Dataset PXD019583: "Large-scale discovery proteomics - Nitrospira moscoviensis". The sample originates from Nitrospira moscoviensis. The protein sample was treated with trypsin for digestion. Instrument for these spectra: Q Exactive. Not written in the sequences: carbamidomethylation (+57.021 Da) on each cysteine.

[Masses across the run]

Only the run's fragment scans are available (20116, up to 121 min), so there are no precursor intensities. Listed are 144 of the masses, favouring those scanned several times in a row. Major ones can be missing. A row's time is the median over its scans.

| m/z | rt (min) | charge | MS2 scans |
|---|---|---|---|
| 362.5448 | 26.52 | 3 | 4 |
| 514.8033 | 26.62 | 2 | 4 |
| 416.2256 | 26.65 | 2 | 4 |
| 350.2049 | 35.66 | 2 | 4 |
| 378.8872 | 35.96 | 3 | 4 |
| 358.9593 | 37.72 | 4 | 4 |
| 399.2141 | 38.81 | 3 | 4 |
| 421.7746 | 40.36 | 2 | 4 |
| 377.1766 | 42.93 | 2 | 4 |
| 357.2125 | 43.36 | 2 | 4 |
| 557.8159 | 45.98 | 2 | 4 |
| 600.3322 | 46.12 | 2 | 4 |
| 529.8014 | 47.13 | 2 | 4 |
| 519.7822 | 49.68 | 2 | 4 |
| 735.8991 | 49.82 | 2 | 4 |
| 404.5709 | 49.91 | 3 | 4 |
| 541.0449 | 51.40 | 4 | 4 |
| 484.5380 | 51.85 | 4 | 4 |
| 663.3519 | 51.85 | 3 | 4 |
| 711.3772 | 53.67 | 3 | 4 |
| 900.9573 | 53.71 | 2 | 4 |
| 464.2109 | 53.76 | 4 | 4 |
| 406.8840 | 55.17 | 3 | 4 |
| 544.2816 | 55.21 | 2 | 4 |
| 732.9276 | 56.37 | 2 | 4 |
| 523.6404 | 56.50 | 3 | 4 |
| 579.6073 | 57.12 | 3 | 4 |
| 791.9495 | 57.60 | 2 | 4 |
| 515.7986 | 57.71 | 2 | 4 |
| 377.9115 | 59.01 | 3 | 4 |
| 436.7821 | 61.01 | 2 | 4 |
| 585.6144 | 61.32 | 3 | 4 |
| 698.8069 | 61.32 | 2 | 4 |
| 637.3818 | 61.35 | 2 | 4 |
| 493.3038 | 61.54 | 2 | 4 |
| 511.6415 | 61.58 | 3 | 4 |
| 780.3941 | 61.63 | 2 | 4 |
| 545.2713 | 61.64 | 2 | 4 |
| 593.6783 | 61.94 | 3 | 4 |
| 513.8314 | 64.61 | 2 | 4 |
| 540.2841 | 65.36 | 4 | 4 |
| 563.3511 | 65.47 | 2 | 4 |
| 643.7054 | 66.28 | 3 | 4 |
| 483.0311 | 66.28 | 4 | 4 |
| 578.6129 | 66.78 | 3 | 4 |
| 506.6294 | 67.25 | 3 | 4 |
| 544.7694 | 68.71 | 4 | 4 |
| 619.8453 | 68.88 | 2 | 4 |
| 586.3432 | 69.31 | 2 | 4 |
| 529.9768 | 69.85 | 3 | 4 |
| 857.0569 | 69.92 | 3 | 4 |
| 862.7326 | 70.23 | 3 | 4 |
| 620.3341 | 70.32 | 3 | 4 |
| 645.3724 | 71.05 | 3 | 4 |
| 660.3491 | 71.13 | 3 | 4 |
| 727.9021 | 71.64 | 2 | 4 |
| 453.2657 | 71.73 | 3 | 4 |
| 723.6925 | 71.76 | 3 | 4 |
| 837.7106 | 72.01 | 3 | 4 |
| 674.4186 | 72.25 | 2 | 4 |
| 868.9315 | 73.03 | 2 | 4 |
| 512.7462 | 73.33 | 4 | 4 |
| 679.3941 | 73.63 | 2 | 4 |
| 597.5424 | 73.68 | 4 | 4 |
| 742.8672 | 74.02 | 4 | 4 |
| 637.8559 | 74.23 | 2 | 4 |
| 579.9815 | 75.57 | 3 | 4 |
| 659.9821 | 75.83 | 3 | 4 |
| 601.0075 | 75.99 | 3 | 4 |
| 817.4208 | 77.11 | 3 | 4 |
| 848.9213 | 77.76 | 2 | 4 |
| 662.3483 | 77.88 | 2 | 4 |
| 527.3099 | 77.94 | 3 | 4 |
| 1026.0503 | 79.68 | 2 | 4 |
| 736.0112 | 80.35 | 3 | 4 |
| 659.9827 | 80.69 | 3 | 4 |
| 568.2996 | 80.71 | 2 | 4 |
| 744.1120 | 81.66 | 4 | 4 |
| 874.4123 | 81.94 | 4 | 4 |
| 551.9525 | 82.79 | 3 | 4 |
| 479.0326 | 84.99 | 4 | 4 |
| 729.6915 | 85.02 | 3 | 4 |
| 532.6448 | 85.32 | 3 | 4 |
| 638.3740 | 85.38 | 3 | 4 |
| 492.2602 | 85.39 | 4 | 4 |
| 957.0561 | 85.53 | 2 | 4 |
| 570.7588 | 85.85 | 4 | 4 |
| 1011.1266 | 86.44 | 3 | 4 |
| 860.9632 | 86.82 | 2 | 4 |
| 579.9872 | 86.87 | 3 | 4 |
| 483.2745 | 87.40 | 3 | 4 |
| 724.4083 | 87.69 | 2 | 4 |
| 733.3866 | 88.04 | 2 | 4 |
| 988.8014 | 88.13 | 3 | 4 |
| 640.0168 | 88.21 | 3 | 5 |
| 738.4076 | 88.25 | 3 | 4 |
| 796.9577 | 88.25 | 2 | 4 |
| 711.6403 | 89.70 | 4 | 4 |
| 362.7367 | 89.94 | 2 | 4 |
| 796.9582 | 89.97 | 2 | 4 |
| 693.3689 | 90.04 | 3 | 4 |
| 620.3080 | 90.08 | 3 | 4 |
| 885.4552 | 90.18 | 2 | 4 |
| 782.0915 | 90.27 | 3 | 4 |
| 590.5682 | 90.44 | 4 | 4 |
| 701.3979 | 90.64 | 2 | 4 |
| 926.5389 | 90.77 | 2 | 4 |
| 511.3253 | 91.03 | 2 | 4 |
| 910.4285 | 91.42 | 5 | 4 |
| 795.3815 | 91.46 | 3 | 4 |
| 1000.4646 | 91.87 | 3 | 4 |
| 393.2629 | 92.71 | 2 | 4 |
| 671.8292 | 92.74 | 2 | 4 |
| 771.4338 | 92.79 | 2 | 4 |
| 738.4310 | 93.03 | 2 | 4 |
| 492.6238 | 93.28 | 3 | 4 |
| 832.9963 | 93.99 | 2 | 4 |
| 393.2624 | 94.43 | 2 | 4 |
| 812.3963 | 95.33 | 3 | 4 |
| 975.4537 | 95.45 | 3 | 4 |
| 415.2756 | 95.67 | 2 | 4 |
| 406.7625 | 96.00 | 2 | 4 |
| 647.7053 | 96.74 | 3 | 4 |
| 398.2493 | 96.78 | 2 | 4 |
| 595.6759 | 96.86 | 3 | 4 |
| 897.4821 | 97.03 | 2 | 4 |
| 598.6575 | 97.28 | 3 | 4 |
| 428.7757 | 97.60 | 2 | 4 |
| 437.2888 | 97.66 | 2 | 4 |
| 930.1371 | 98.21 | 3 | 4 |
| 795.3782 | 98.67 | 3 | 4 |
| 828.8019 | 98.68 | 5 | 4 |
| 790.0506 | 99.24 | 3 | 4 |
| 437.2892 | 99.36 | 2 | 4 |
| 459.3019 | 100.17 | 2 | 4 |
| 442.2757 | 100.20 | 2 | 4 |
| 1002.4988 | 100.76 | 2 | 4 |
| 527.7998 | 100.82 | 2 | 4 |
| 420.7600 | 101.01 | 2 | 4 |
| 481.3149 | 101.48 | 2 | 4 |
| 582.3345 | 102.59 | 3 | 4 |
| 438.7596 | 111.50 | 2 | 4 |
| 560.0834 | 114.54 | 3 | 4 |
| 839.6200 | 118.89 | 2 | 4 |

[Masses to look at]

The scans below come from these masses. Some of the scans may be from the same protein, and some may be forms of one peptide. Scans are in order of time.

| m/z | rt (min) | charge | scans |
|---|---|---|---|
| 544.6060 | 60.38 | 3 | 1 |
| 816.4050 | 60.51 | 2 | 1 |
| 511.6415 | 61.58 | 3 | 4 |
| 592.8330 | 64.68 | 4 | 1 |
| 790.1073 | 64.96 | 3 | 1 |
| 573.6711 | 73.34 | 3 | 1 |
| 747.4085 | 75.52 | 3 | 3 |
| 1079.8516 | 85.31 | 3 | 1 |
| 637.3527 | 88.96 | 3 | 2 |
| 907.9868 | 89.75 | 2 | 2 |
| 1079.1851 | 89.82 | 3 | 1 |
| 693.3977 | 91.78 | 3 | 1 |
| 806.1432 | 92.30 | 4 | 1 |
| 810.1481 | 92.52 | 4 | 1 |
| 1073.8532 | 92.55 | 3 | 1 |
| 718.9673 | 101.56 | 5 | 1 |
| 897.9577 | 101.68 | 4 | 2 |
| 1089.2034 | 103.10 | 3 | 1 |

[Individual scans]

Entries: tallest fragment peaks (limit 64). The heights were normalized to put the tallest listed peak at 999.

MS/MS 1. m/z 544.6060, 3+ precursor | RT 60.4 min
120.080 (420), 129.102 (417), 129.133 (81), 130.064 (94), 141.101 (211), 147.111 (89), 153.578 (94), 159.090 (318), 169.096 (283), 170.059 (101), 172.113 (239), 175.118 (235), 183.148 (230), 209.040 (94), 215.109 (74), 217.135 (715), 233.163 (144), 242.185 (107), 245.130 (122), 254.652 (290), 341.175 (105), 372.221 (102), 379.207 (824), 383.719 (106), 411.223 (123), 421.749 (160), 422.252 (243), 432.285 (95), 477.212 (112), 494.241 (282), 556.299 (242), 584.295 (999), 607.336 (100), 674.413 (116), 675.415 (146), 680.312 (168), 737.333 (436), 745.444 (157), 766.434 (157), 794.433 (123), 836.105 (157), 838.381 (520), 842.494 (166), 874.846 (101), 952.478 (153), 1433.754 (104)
Shortlist: {"AQRPMPITGWDGFR": "firm, 99%"}
Source protein: Putative Oxidoreductase, GFO/IDH/MOCA family (NITMOv2_2240, A0A0K2GCG9)
Matched peaks: 120.080 is immonium F, 159.090 is immonium W, 175.118 is y_1, 341.175 is b_6(2+), 379.207 is y_3, 477.212 is y_4-NH3, 556.299 is a_5, 584.295 is b_5, 680.312 is y_5, 737.333 is y_6, 766.434 is a_7, 794.433 is b_7, 838.381 is y_7

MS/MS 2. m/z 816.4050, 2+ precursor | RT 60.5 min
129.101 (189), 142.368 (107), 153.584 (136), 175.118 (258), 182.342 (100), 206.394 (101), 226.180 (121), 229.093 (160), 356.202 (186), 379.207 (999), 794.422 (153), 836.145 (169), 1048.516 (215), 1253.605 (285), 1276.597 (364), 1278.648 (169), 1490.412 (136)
The same neutral mass as scan 1, at another charge and at about the same time. Recurring here: that scan's b_7, y_1 and y_3.
Shortlist: {"AQRPMPITGWDGFR": "good, 90%"}
Source protein: Putative Oxidoreductase, GFO/IDH/MOCA family (NITMOv2_2240, A0A0K2GCG9)
Matched peaks: 175.118 is y_1, 356.202 is b_3, 379.207 is y_3, 794.422 is b_7, 1048.516 is y_9, 1253.605 is b_11, 1276.597 is y_11

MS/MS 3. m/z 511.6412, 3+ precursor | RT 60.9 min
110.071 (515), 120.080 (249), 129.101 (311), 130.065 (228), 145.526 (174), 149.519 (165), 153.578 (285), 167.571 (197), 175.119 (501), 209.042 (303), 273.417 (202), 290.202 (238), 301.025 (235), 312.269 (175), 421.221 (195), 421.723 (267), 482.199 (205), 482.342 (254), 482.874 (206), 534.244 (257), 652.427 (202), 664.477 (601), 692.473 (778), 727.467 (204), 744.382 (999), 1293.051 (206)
Shortlist: {"IIRVPLPPLTEER": "firm, 99%"}
Source protein: Ribosome-recycling factor (frr, A0A0K2GB51)
Matched peaks: 175.119 is y_1, 290.202 is b_5(2+), 421.221 is y_7(2+), 482.342 is b_4, 534.244 is y_4, 664.477 is a_6, 692.473 is b_6, 744.382 is y_6

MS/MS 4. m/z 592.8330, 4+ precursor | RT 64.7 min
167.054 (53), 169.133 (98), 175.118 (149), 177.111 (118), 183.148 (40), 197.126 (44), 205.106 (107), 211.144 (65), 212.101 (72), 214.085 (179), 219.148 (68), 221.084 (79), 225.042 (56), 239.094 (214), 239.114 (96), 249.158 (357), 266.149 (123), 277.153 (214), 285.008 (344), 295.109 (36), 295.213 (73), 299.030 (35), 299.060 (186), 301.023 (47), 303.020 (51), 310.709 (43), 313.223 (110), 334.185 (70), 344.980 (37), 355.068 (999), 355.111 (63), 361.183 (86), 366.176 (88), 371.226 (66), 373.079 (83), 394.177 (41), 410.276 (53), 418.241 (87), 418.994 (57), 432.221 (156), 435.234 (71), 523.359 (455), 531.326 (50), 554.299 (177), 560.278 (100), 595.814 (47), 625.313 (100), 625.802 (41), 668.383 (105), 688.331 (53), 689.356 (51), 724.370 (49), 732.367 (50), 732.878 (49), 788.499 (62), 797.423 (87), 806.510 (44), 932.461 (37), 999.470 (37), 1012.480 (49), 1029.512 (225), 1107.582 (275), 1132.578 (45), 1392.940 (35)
Shortlist: {"KAIPLPVSVPVHTPLMQQAADR": "firm, 99%"}
Source protein: Malonyl CoA-acyl carrier protein transacylase (fabD, A0A0K2G8B4)
Matched peaks: 175.118 is y_1, 197.126 is b_4-NH3(2+), 295.213 is b_3-H2O, 310.709 is b_6(2+), 313.223 is b_3, 334.185 is int PVH, 361.183 is y_3, 410.276 is b_4, 432.221 is y_4, 435.234 is int PVHT, 523.359 is b_5, 560.278 is y_5, 625.313 is y_11-H2O(2+), 625.802 is y_11-NH3(2+), 688.331 is y_6, 732.367 is y_13(2+), 788.499 is b_8-H2O, 806.510 is b_8, 932.461 is y_8, 1012.480 is y_9-NH3, 1029.512 is y_9

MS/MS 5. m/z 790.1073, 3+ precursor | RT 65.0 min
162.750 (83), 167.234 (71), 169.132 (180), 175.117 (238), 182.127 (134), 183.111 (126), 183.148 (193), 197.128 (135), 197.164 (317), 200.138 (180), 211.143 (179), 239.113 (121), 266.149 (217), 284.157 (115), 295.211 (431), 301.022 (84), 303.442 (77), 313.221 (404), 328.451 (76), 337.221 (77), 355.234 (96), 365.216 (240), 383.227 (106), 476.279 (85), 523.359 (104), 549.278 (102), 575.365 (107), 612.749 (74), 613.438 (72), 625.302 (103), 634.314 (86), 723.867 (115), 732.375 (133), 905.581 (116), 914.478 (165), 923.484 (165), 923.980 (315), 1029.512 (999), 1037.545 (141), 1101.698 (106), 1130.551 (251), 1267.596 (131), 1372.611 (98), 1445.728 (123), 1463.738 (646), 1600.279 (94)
Same neutral mass as scan 4, in a different charge state and at about the same time. Shared peaks include that scan's b_3, b_5, y_1, y_9 and y_13(2+).
Shortlist: {"KAIPLPVSVPVHTPLMQQAADR": "good, 90%"}
Source protein: Malonyl CoA-acyl carrier protein transacylase (fabD, A0A0K2G8B4)
Matched peaks: 175.117 is y_1, 182.127 is b_2-H2O, 183.111 is b_2-NH3, 183.148 is int IP-CO, 197.128 is b_4-NH3(2+), 200.138 is b_2, 211.143 is int IP, 239.113 is int HT, 266.149 is int PVS-H2O, 284.157 is int PVS, 295.211 is b_3-H2O, 313.221 is b_3, 383.227 is int PVSV, 523.359 is b_5, 625.302 is y_11-H2O(2+), 634.314 is y_11(2+), 723.867 is y_13-NH3(2+), 732.375 is y_13(2+), 905.581 is b_9, 914.478 is y_17-H2O(2+), 923.484 is y_17(2+), 923.980 is y_17(2+) M+1, 1029.512 is y_9, 1101.698 is b_11, 1130.551 is y_10, 1445.728 is y_13-H2O, 1463.738 is y_13

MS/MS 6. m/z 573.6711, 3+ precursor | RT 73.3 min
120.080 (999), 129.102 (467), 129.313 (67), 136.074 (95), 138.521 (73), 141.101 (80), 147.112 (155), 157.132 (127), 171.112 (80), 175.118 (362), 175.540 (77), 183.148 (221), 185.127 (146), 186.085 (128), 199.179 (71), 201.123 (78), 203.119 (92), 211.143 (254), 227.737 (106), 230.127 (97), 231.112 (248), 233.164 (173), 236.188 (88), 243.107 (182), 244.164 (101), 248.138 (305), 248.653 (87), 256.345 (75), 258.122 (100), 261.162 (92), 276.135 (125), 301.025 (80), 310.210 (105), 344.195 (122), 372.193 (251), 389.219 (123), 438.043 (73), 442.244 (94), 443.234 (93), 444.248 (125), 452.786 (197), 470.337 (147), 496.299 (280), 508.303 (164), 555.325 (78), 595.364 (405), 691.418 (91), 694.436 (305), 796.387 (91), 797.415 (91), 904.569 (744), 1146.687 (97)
Shortlist: {"QFLALGGQPLVVHALR": "firm, 99%"}
Source protein: 2-C-methyl-D-erythritol 4-phosphate cytidylyltransferase (ispD, A0A0K2GGX3)
Matched peaks: 120.080 is immonium F, 157.132 is int LA-CO, 171.112 is int LG, 175.118 is y_1, 183.148 is int PL-CO, 185.127 is int LA, 186.085 is int GQ, 211.143 is int PL, 233.164 is int FL-CO, 243.107 is int GGQ, 248.138 is a_2, 248.653 is y_4(2+), 258.122 is b_2-H2O, 261.162 is int FL, 276.135 is b_2, 310.210 is int PLV, 372.193 is b_3-NH3, 389.219 is b_3, 442.244 is b_4-H2O, 443.234 is b_4-NH3, 452.786 is y_8(2+), 496.299 is y_4, 508.303 is y_9-NH3(2+), 555.325 is b_5-H2O, 595.364 is y_5, 694.436 is y_6, 797.415 is b_8-H2O, 904.569 is y_8, 1146.687 is y_11

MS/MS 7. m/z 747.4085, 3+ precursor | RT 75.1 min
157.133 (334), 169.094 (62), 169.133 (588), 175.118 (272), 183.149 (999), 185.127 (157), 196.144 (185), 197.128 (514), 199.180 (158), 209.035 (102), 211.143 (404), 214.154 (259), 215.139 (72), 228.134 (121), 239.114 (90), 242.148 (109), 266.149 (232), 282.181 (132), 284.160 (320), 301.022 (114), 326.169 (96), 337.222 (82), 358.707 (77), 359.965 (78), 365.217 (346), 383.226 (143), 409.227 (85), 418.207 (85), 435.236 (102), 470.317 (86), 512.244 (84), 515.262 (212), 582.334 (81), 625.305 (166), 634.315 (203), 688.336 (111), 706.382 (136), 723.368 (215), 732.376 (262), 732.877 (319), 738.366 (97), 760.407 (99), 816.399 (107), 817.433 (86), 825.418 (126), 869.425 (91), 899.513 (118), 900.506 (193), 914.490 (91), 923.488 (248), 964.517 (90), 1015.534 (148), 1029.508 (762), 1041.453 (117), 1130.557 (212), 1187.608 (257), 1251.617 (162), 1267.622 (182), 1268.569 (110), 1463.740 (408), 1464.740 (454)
Against scan 5, the neutral mass is about 128.10 Da lighter. The peaks in common include that scan's y_1, y_9, y_10, y_11(2+), y_13, y_13(2+) and y_17(2+). Shifted by that mass: scan 5's b_3 to 185.127 (b_2 here).
Shortlist: {"AIPLPVSVPVHTPLMQQAADR": "firm, 99%"}
Source protein: Malonyl CoA-acyl carrier protein transacylase (fabD, A0A0K2G8B4)
Matched peaks: 157.133 is a_2, 175.118 is y_1, 185.127 is b_2, 266.149 is int PVS-H2O, 282.181 is b_3, 284.160 is int PVS, 383.226 is int PVSV, 435.236 is int PVHT, 515.262 is y_9(2+), 625.305 is y_11-H2O(2+), 634.315 is y_11(2+), 688.336 is y_6, 723.368 is y_13-H2O(2+), 732.376 is y_13(2+), 732.877 is y_13(2+) M+1, 825.418 is y_15(2+), 914.490 is y_17-H2O(2+), 923.488 is y_17(2+), 1029.508 is y_9, 1130.557 is y_10, 1267.622 is y_11, 1463.740 is y_13, 1464.740 is y_13 M+1

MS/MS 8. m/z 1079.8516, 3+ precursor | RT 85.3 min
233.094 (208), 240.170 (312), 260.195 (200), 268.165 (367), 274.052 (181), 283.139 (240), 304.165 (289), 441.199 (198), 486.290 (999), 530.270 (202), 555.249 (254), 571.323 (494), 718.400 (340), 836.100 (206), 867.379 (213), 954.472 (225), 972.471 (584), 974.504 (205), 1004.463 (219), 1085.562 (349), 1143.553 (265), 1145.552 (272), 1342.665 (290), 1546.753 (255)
Shortlist: {"MTPGIGFVFPGQGSQSVGM(+15.99)GQALYEGHPELK picked at isotope +2": "tentative, 55%", "other": "tentative, 45%"}
Source protein: Malonyl CoA-acyl carrier protein transacylase (fabD, A0A0K2G8B4), if the peptide is right
Matched peaks: 233.094 is b_2, 260.195 is y_2, 268.165 is int PGI, 283.139 is int PGQ, 304.165 is int GFV, 486.290 is y_4, 555.249 is int PGQGSQ, 571.323 is int PGIGFV, 954.472 is y_8-H2O, 972.471 is y_8, 1085.562 is y_9, 1143.553 is y_22(2+)

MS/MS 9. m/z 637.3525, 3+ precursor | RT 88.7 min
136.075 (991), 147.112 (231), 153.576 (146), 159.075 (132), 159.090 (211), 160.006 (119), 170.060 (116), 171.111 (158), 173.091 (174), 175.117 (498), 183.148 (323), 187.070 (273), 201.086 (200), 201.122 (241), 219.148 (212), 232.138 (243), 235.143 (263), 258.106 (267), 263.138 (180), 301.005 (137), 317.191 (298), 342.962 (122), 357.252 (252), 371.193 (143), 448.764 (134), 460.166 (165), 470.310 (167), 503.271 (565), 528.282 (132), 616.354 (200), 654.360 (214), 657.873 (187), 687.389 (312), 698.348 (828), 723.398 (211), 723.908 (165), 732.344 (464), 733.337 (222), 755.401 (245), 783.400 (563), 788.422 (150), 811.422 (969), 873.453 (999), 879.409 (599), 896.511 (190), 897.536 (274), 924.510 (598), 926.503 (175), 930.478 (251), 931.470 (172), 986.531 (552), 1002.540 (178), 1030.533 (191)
Shortlist: {"VTRPEDLIIGEAIWAAR": "firm, 99%"}
Source protein: 2-C-methyl-D-erythritol 4-phosphate cytidylyltransferase (ispD, A0A0K2GGX3)
Matched peaks: 159.075 is int GE-CO, 159.090 is immonium W, 171.111 is int IG, 173.091 is int EA-CO, 175.117 is y_1, 187.070 is int GE, 201.086 is int EA, 201.122 is b_2, 258.106 is int GEA, 317.191 is y_3, 371.193 is int IGEA, 503.271 is y_4, 616.354 is y_5, 687.389 is y_6, 698.348 is b_6, 788.422 is b_14-H2O(2+), 811.422 is b_7, 873.453 is y_8, 896.511 is a_8, 924.510 is b_8, 986.531 is y_9

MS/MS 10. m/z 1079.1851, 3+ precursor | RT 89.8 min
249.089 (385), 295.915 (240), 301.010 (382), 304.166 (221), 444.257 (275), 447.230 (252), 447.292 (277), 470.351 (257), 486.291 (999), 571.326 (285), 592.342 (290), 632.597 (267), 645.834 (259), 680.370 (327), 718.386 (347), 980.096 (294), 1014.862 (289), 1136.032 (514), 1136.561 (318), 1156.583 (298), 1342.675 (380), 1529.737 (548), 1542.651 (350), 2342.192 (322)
Shortlist: {"M(+15.99)TPGIGFVFPGQGSQSVGMGQALYEGHPELK": "tentative, 60%", "other": "tentative, 40%"}
Source protein: Malonyl CoA-acyl carrier protein transacylase (fabD, A0A0K2G8B4), if the peptide is right
Matched peaks: 249.089 is b_2, 304.166 is int GFV, 486.291 is y_4, 680.370 is y_6, 1529.737 is y_14

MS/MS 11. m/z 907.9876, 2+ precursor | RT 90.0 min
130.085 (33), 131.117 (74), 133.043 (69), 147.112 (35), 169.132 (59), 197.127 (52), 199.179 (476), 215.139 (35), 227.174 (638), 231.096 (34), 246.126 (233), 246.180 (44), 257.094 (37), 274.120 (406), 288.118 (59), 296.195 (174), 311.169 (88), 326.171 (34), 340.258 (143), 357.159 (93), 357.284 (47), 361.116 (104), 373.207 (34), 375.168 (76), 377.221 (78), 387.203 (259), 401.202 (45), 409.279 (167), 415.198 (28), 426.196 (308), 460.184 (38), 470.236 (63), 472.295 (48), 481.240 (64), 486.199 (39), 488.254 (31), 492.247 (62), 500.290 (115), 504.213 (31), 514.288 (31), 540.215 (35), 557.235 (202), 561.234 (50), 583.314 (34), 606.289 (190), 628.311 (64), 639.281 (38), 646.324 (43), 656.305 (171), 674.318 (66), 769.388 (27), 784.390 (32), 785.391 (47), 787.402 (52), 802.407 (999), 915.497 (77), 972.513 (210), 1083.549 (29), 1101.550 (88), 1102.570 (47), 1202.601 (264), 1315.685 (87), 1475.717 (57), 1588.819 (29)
Shortlist: {"LIICITEGIPVNDMVK": "firm, 99%"}
Source protein: Succinate--CoA ligase [ADP-forming] subunit alpha (sucD, A0A0K2G850)
Matched peaks: 130.085 is y_1-NH3, 133.043 is immonium C(cam), 147.112 is y_1, 169.132 is int PV-CO, 197.127 is int PV, 199.179 is a_2, 215.139 is int IT, 227.174 is b_2, 231.096 is int TE, 246.126 is int IC-CO, 246.180 is y_2, 274.120 is int IC, 288.118 is int TEG, 311.169 is int PVN, 340.258 is b_3, 357.159 is int CIT-H2O, 361.116 is int NDM, 375.168 is int CIT, 377.221 is y_3, 387.203 is int IIC, 401.202 is int ITEG, 426.196 is int PVND, 460.184 is int VNDM, 472.295 is a_4, 488.254 is int ICIT, 492.247 is y_4, 500.290 is b_4, 504.213 is int CITE, 557.235 is int PVNDM, 606.289 is y_5, 656.305 is int PVNDMV, 784.390 is y_7-H2O, 802.407 is y_7, 915.497 is y_8, 972.513 is y_9, 1083.549 is y_10-H2O, 1101.550 is y_10, 1202.601 is y_11, 1315.685 is y_12, 1475.717 is y_13

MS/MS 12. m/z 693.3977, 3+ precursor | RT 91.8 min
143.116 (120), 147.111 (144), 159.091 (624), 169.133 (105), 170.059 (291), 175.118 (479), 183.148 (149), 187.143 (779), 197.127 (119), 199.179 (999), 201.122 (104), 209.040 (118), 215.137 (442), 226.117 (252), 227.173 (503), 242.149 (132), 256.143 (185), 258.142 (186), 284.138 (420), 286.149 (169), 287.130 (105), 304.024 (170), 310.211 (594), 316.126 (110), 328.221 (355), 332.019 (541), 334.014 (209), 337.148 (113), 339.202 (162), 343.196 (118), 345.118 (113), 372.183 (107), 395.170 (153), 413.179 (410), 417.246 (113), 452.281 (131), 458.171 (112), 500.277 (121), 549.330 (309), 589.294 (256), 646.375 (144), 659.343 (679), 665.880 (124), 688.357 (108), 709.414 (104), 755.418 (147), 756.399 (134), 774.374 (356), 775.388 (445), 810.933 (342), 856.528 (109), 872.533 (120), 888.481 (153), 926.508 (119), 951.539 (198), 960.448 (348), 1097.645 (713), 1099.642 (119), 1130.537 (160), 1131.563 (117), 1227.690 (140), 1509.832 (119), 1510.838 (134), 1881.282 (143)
Shortlist: {"LITIQPWEPQLIKEIEK": "good, 90%"}
Source protein: Ribosome-recycling factor (frr, A0A0K2GB51)
Matched peaks: 147.111 is y_1, 159.091 is immonium W, 199.179 is a_2, 227.173 is b_2, 258.142 is y_2-H2O, 310.211 is b_3-H2O, 328.221 is b_3, 339.202 is int IQP, 343.196 is int TIQ, 395.170 is int PWE-H2O, 413.179 is int PWE, 452.281 is int PQLI, 500.277 is y_4-H2O, 549.330 is y_9(2+), 646.375 is y_5, 709.414 is int PQLIKE, 755.418 is y_12(2+), 810.933 is y_13-NH3(2+), 872.533 is y_7, 926.508 is y_15(2+), 1097.645 is y_9, 1509.832 is y_12, 1510.838 is y_12 M+1

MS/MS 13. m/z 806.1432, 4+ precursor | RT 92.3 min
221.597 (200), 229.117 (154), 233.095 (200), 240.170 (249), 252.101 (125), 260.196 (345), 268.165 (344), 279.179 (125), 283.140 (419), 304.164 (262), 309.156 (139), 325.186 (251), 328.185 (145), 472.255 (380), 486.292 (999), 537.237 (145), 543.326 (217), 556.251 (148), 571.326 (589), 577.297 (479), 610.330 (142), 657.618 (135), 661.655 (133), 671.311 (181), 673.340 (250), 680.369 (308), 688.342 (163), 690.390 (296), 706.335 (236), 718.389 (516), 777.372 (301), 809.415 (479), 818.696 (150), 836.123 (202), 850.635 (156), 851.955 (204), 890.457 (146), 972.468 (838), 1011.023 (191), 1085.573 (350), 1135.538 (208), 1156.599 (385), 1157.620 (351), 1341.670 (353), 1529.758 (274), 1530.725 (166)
Shortlist: {"MTPGIGFVFPGQGSQSVGMGQALYEGHPELK picked at isotope +2": "good, 90%"}
Source protein: Malonyl CoA-acyl carrier protein transacylase (fabD, A0A0K2G8B4)
Matched peaks: 233.095 is b_2, 260.196 is y_2, 268.165 is int PGI, 283.140 is int PGQ, 304.164 is int GFV, 325.186 is int PGIG, 472.255 is int PGIGF, 486.292 is y_4, 571.326 is int PGIGFV, 680.369 is y_6, 809.415 is y_7, 972.468 is y_8, 1085.573 is y_9, 1135.538 is y_22(2+), 1156.599 is y_10, 1341.670 is y_12, 1529.758 is y_14

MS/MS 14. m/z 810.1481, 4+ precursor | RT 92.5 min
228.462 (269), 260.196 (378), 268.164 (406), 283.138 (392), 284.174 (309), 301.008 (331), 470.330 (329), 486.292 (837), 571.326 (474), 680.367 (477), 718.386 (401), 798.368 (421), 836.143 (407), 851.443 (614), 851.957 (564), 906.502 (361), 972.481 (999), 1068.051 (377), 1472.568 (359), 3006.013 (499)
Shortlist: {"MTPGIGFVFPGQGSQSVGM(+15.99)GQALYEGHPELK picked at isotope +2": "tentative, 40%", "M(+15.99)TPGIGFVFPGQGSQSVGMGQALYEGHPELK picked at isotope +2": "speculative, 10%", "other": "tentative, 50%"}
Positional isomers that this scan does not fully resolve.
Source protein: Malonyl CoA-acyl carrier protein transacylase (fabD, A0A0K2G8B4), if the peptide is right
Matched peaks, assuming the first: 260.196 is y_2, 268.164 is int PGI, 283.138 is int PGQ, 486.292 is y_4, 571.326 is int PGIGFV, 680.367 is y_6, 972.481 is y_8

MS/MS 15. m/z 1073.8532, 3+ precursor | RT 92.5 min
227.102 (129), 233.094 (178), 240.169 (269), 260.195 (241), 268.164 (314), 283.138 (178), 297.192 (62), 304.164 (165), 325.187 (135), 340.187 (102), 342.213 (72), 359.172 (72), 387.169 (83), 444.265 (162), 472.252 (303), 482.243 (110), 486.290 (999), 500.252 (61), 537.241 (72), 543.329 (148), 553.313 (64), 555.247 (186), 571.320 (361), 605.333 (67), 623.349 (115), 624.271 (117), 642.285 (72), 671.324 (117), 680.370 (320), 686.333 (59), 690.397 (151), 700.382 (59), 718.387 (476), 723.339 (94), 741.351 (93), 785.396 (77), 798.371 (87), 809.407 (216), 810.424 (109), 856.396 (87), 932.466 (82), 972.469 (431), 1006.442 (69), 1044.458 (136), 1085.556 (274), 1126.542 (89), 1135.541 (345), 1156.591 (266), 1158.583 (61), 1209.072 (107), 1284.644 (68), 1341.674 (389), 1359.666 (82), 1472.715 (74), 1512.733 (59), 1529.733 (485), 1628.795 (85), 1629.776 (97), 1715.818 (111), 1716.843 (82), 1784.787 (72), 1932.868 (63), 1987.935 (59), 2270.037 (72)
Shortlist: {"MTPGIGFVFPGQGSQSVGMGQALYEGHPELK": "firm, 99%"}
Source protein: Malonyl CoA-acyl carrier protein transacylase (fabD, A0A0K2G8B4)
Matched peaks: 227.102 is int PE, 233.094 is b_2, 260.195 is y_2, 268.164 is int PGI, 283.138 is int PGQ, 304.164 is int GFV, 325.187 is int PGIG, 340.187 is int PEL, 359.172 is a_4, 387.169 is b_4, 472.252 is int PGIGF, 482.243 is b_5-H2O, 486.290 is y_4, 500.252 is b_5, 555.247 is int PGQGSQ, 571.320 is int PGIGFV, 605.333 is y_5-H2O, 623.349 is y_5, 680.370 is y_6, 686.333 is b_7-H2O, 785.396 is b_8-H2O, 809.407 is y_7, 932.466 is b_9-H2O, 972.469 is y_8, 1085.556 is y_9, 1126.542 is y_22-H2O(2+), 1135.541 is y_22(2+), 1156.591 is y_10, 1209.072 is y_23(2+), 1284.644 is y_11, 1341.674 is y_12, 1472.715 is y_13, 1529.733 is y_14, 1628.795 is y_15, 1715.818 is y_16, 1987.935 is y_19

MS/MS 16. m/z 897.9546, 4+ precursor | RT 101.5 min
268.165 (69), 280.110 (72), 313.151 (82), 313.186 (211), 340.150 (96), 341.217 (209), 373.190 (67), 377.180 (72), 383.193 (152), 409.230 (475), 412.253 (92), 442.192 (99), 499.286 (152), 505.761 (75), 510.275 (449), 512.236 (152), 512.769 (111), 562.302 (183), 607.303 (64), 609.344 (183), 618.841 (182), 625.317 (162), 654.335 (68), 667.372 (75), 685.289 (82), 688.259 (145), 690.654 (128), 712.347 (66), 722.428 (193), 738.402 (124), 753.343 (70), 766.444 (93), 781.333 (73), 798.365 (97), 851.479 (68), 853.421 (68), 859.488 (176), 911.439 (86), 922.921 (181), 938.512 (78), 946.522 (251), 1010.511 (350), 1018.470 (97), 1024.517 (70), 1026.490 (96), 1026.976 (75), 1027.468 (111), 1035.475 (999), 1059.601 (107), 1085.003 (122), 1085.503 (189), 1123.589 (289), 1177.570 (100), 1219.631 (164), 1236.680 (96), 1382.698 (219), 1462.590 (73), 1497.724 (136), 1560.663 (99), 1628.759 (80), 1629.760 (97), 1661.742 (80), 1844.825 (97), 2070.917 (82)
Shortlist: {"VLQASPAVDEIILAVPQSEMDYCLSHLVTPHR": "firm, 99%"}
Source protein: 2-C-methyl-D-erythritol 4-phosphate cytidylyltransferase (ispD, A0A0K2GGX3)
Matched peaks: 268.165 is int PAV, 313.151 is int PQS, 313.186 is int LQA, 341.217 is b_3, 383.193 is int PAVD, 409.230 is y_3, 412.253 is b_4, 442.192 is int PQSE, 499.286 is b_5, 510.275 is y_4, 512.236 is int PAVDE, 609.344 is y_5, 625.317 is int PAVDEI, 667.372 is b_7, 688.259 is int PQSEMD, 690.654 is y_17(3+), 722.428 is y_6, 766.444 is b_8, 859.488 is y_7, 922.921 is y_15(2+), 946.522 is y_8, 1010.511 is b_10, 1035.475 is y_17(2+), 1059.601 is y_9, 1085.003 is y_18(2+), 1085.503 is y_18(2+) M+1, 1123.589 is b_11, 1219.631 is y_10, 1236.680 is b_12, 1382.698 is y_11, 1497.724 is y_12, 1628.759 is y_13, 1629.760 is y_13 M+1, 1844.825 is y_15

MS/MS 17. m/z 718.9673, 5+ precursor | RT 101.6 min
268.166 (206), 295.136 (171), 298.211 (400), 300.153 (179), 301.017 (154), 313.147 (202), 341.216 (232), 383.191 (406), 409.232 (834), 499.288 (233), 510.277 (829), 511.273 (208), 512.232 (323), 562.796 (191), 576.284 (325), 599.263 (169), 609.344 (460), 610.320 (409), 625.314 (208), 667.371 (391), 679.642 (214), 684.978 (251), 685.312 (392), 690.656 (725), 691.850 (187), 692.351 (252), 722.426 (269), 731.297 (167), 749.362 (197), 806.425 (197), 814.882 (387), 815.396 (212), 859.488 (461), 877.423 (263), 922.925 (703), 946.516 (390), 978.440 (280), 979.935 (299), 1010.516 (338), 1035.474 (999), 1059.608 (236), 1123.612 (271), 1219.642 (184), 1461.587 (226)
Shortlist: {"VLQASPAVDEIILAVPQSEMDYCLSHLVTPHR picked at isotope +2": "firm, 99%"}
Source protein: 2-C-methyl-D-erythritol 4-phosphate cytidylyltransferase (ispD, A0A0K2GGX3)
Matched peaks: 268.166 is int PAV, 298.211 is int ILA, 313.147 is int PQS, 341.216 is b_3, 383.191 is int PAVD, 409.232 is y_3, 499.288 is b_5, 510.277 is y_4, 512.232 is int PAVDE, 609.344 is y_5, 610.320 is y_10(2+), 625.314 is int PAVDEI, 667.371 is b_7, 690.656 is y_17(3+), 691.850 is y_11(2+), 692.351 is y_11(2+) M+1, 722.426 is y_6, 749.362 is y_12(2+), 814.882 is y_13(2+), 859.488 is y_7, 922.925 is y_15(2+), 946.516 is y_8, 978.440 is y_16-NH3(2+), 1010.516 is b_10, 1035.474 is y_17(2+), 1059.608 is y_9, 1123.612 is b_11, 1219.642 is y_10

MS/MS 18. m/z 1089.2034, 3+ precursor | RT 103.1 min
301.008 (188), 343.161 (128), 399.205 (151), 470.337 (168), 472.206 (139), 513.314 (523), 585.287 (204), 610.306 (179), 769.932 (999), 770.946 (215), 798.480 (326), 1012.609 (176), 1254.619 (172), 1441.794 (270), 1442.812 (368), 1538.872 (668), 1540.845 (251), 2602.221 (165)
Shortlist: {"AEGVDICFEPTAAAMYPPGFQTIVSVPGIAR picked at isotope +1": "tentative, 60%", "other": "tentative, 40%"}
Source protein: Pantothenate synthetase (panC, A0A0K2G7K0), if the peptide is right
Matched peaks: 399.205 is int PPGF, 472.206 is b_5, 513.314 is y_5, 585.287 is b_6, 769.932 is y_15(2+), 798.480 is y_8, 1012.609 is y_10, 1441.794 is y_14, 1538.872 is y_15

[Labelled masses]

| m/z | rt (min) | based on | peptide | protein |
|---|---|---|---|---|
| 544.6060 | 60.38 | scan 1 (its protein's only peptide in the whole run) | AQRPMPITGWDGFR | Putative Oxidoreductase, GFO/IDH/MOCA family (A0A0K2GCG9) (rests on one peptide) |
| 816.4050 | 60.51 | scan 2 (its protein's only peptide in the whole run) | AQRPMPITGWDGFR | Putative Oxidoreductase, GFO/IDH/MOCA family (A0A0K2GCG9) (rests on one peptide) |
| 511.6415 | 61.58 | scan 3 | IIRVPLPPLTEER | frr |
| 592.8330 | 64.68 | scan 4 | KAIPLPVSVPVHTPLMQQAADR | fabD |
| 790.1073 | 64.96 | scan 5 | KAIPLPVSVPVHTPLMQQAADR | fabD |
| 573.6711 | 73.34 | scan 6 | QFLALGGQPLVVHALR | ispD |
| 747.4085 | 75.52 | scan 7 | AIPLPVSVPVHTPLMQQAADR | fabD |
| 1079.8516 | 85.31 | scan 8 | MTPGIGFVFPGQGSQSVGM(+15.99)GQALYEGHPELK picked at isotope +2 (uncertain) | fabD, if the peptide is right |
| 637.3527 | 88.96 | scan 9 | VTRPEDLIIGEAIWAAR | ispD |
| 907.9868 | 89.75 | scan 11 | LIICITEGIPVNDMVK | sucD |
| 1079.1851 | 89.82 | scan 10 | M(+15.99)TPGIGFVFPGQGSQSVGMGQALYEGHPELK (uncertain) | fabD, if the peptide is right |
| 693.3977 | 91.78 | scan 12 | LITIQPWEPQLIKEIEK | frr |
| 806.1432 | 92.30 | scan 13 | MTPGIGFVFPGQGSQSVGMGQALYEGHPELK picked at isotope +2 | fabD |
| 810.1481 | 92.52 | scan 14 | MTPGIGFVFPGQGSQSVGM(+15.99)GQALYEGHPELK picked at isotope +2 (only a guess) | fabD, if the peptide is right |
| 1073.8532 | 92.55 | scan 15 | MTPGIGFVFPGQGSQSVGMGQALYEGHPELK | fabD |
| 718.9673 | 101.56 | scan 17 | VLQASPAVDEIILAVPQSEMDYCLSHLVTPHR picked at isotope +2 | ispD |
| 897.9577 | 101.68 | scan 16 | VLQASPAVDEIILAVPQSEMDYCLSHLVTPHR | ispD |
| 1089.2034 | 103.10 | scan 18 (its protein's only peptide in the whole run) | AEGVDICFEPTAAAMYPPGFQTIVSVPGIAR picked at isotope +1 (uncertain) | panC, if the peptide is right (rests on one peptide) |

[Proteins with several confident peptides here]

- Scans 3 and 12: 2 peptides of Ribosome-recycling factor (frr, A0A0K2GB51). These scans cover residues 66-82 and 99-111 of its 187 residues.
- Scans 4, 5, 7, 13 and 15: 3 peptides of Malonyl CoA-acyl carrier protein transacylase (fabD, A0A0K2G8B4). These scans cover residues 1-31 and 190-211 of its 316 residues. Scans 8, 10 and 14 may belong here too.
- Scans 6, 9, 16 and 17: 3 peptides of 2-C-methyl-D-erythritol 4-phosphate cytidylyltransferase (ispD, A0A0K2GGX3). These scans cover residues 8-55 and 197-213 of its 218 residues.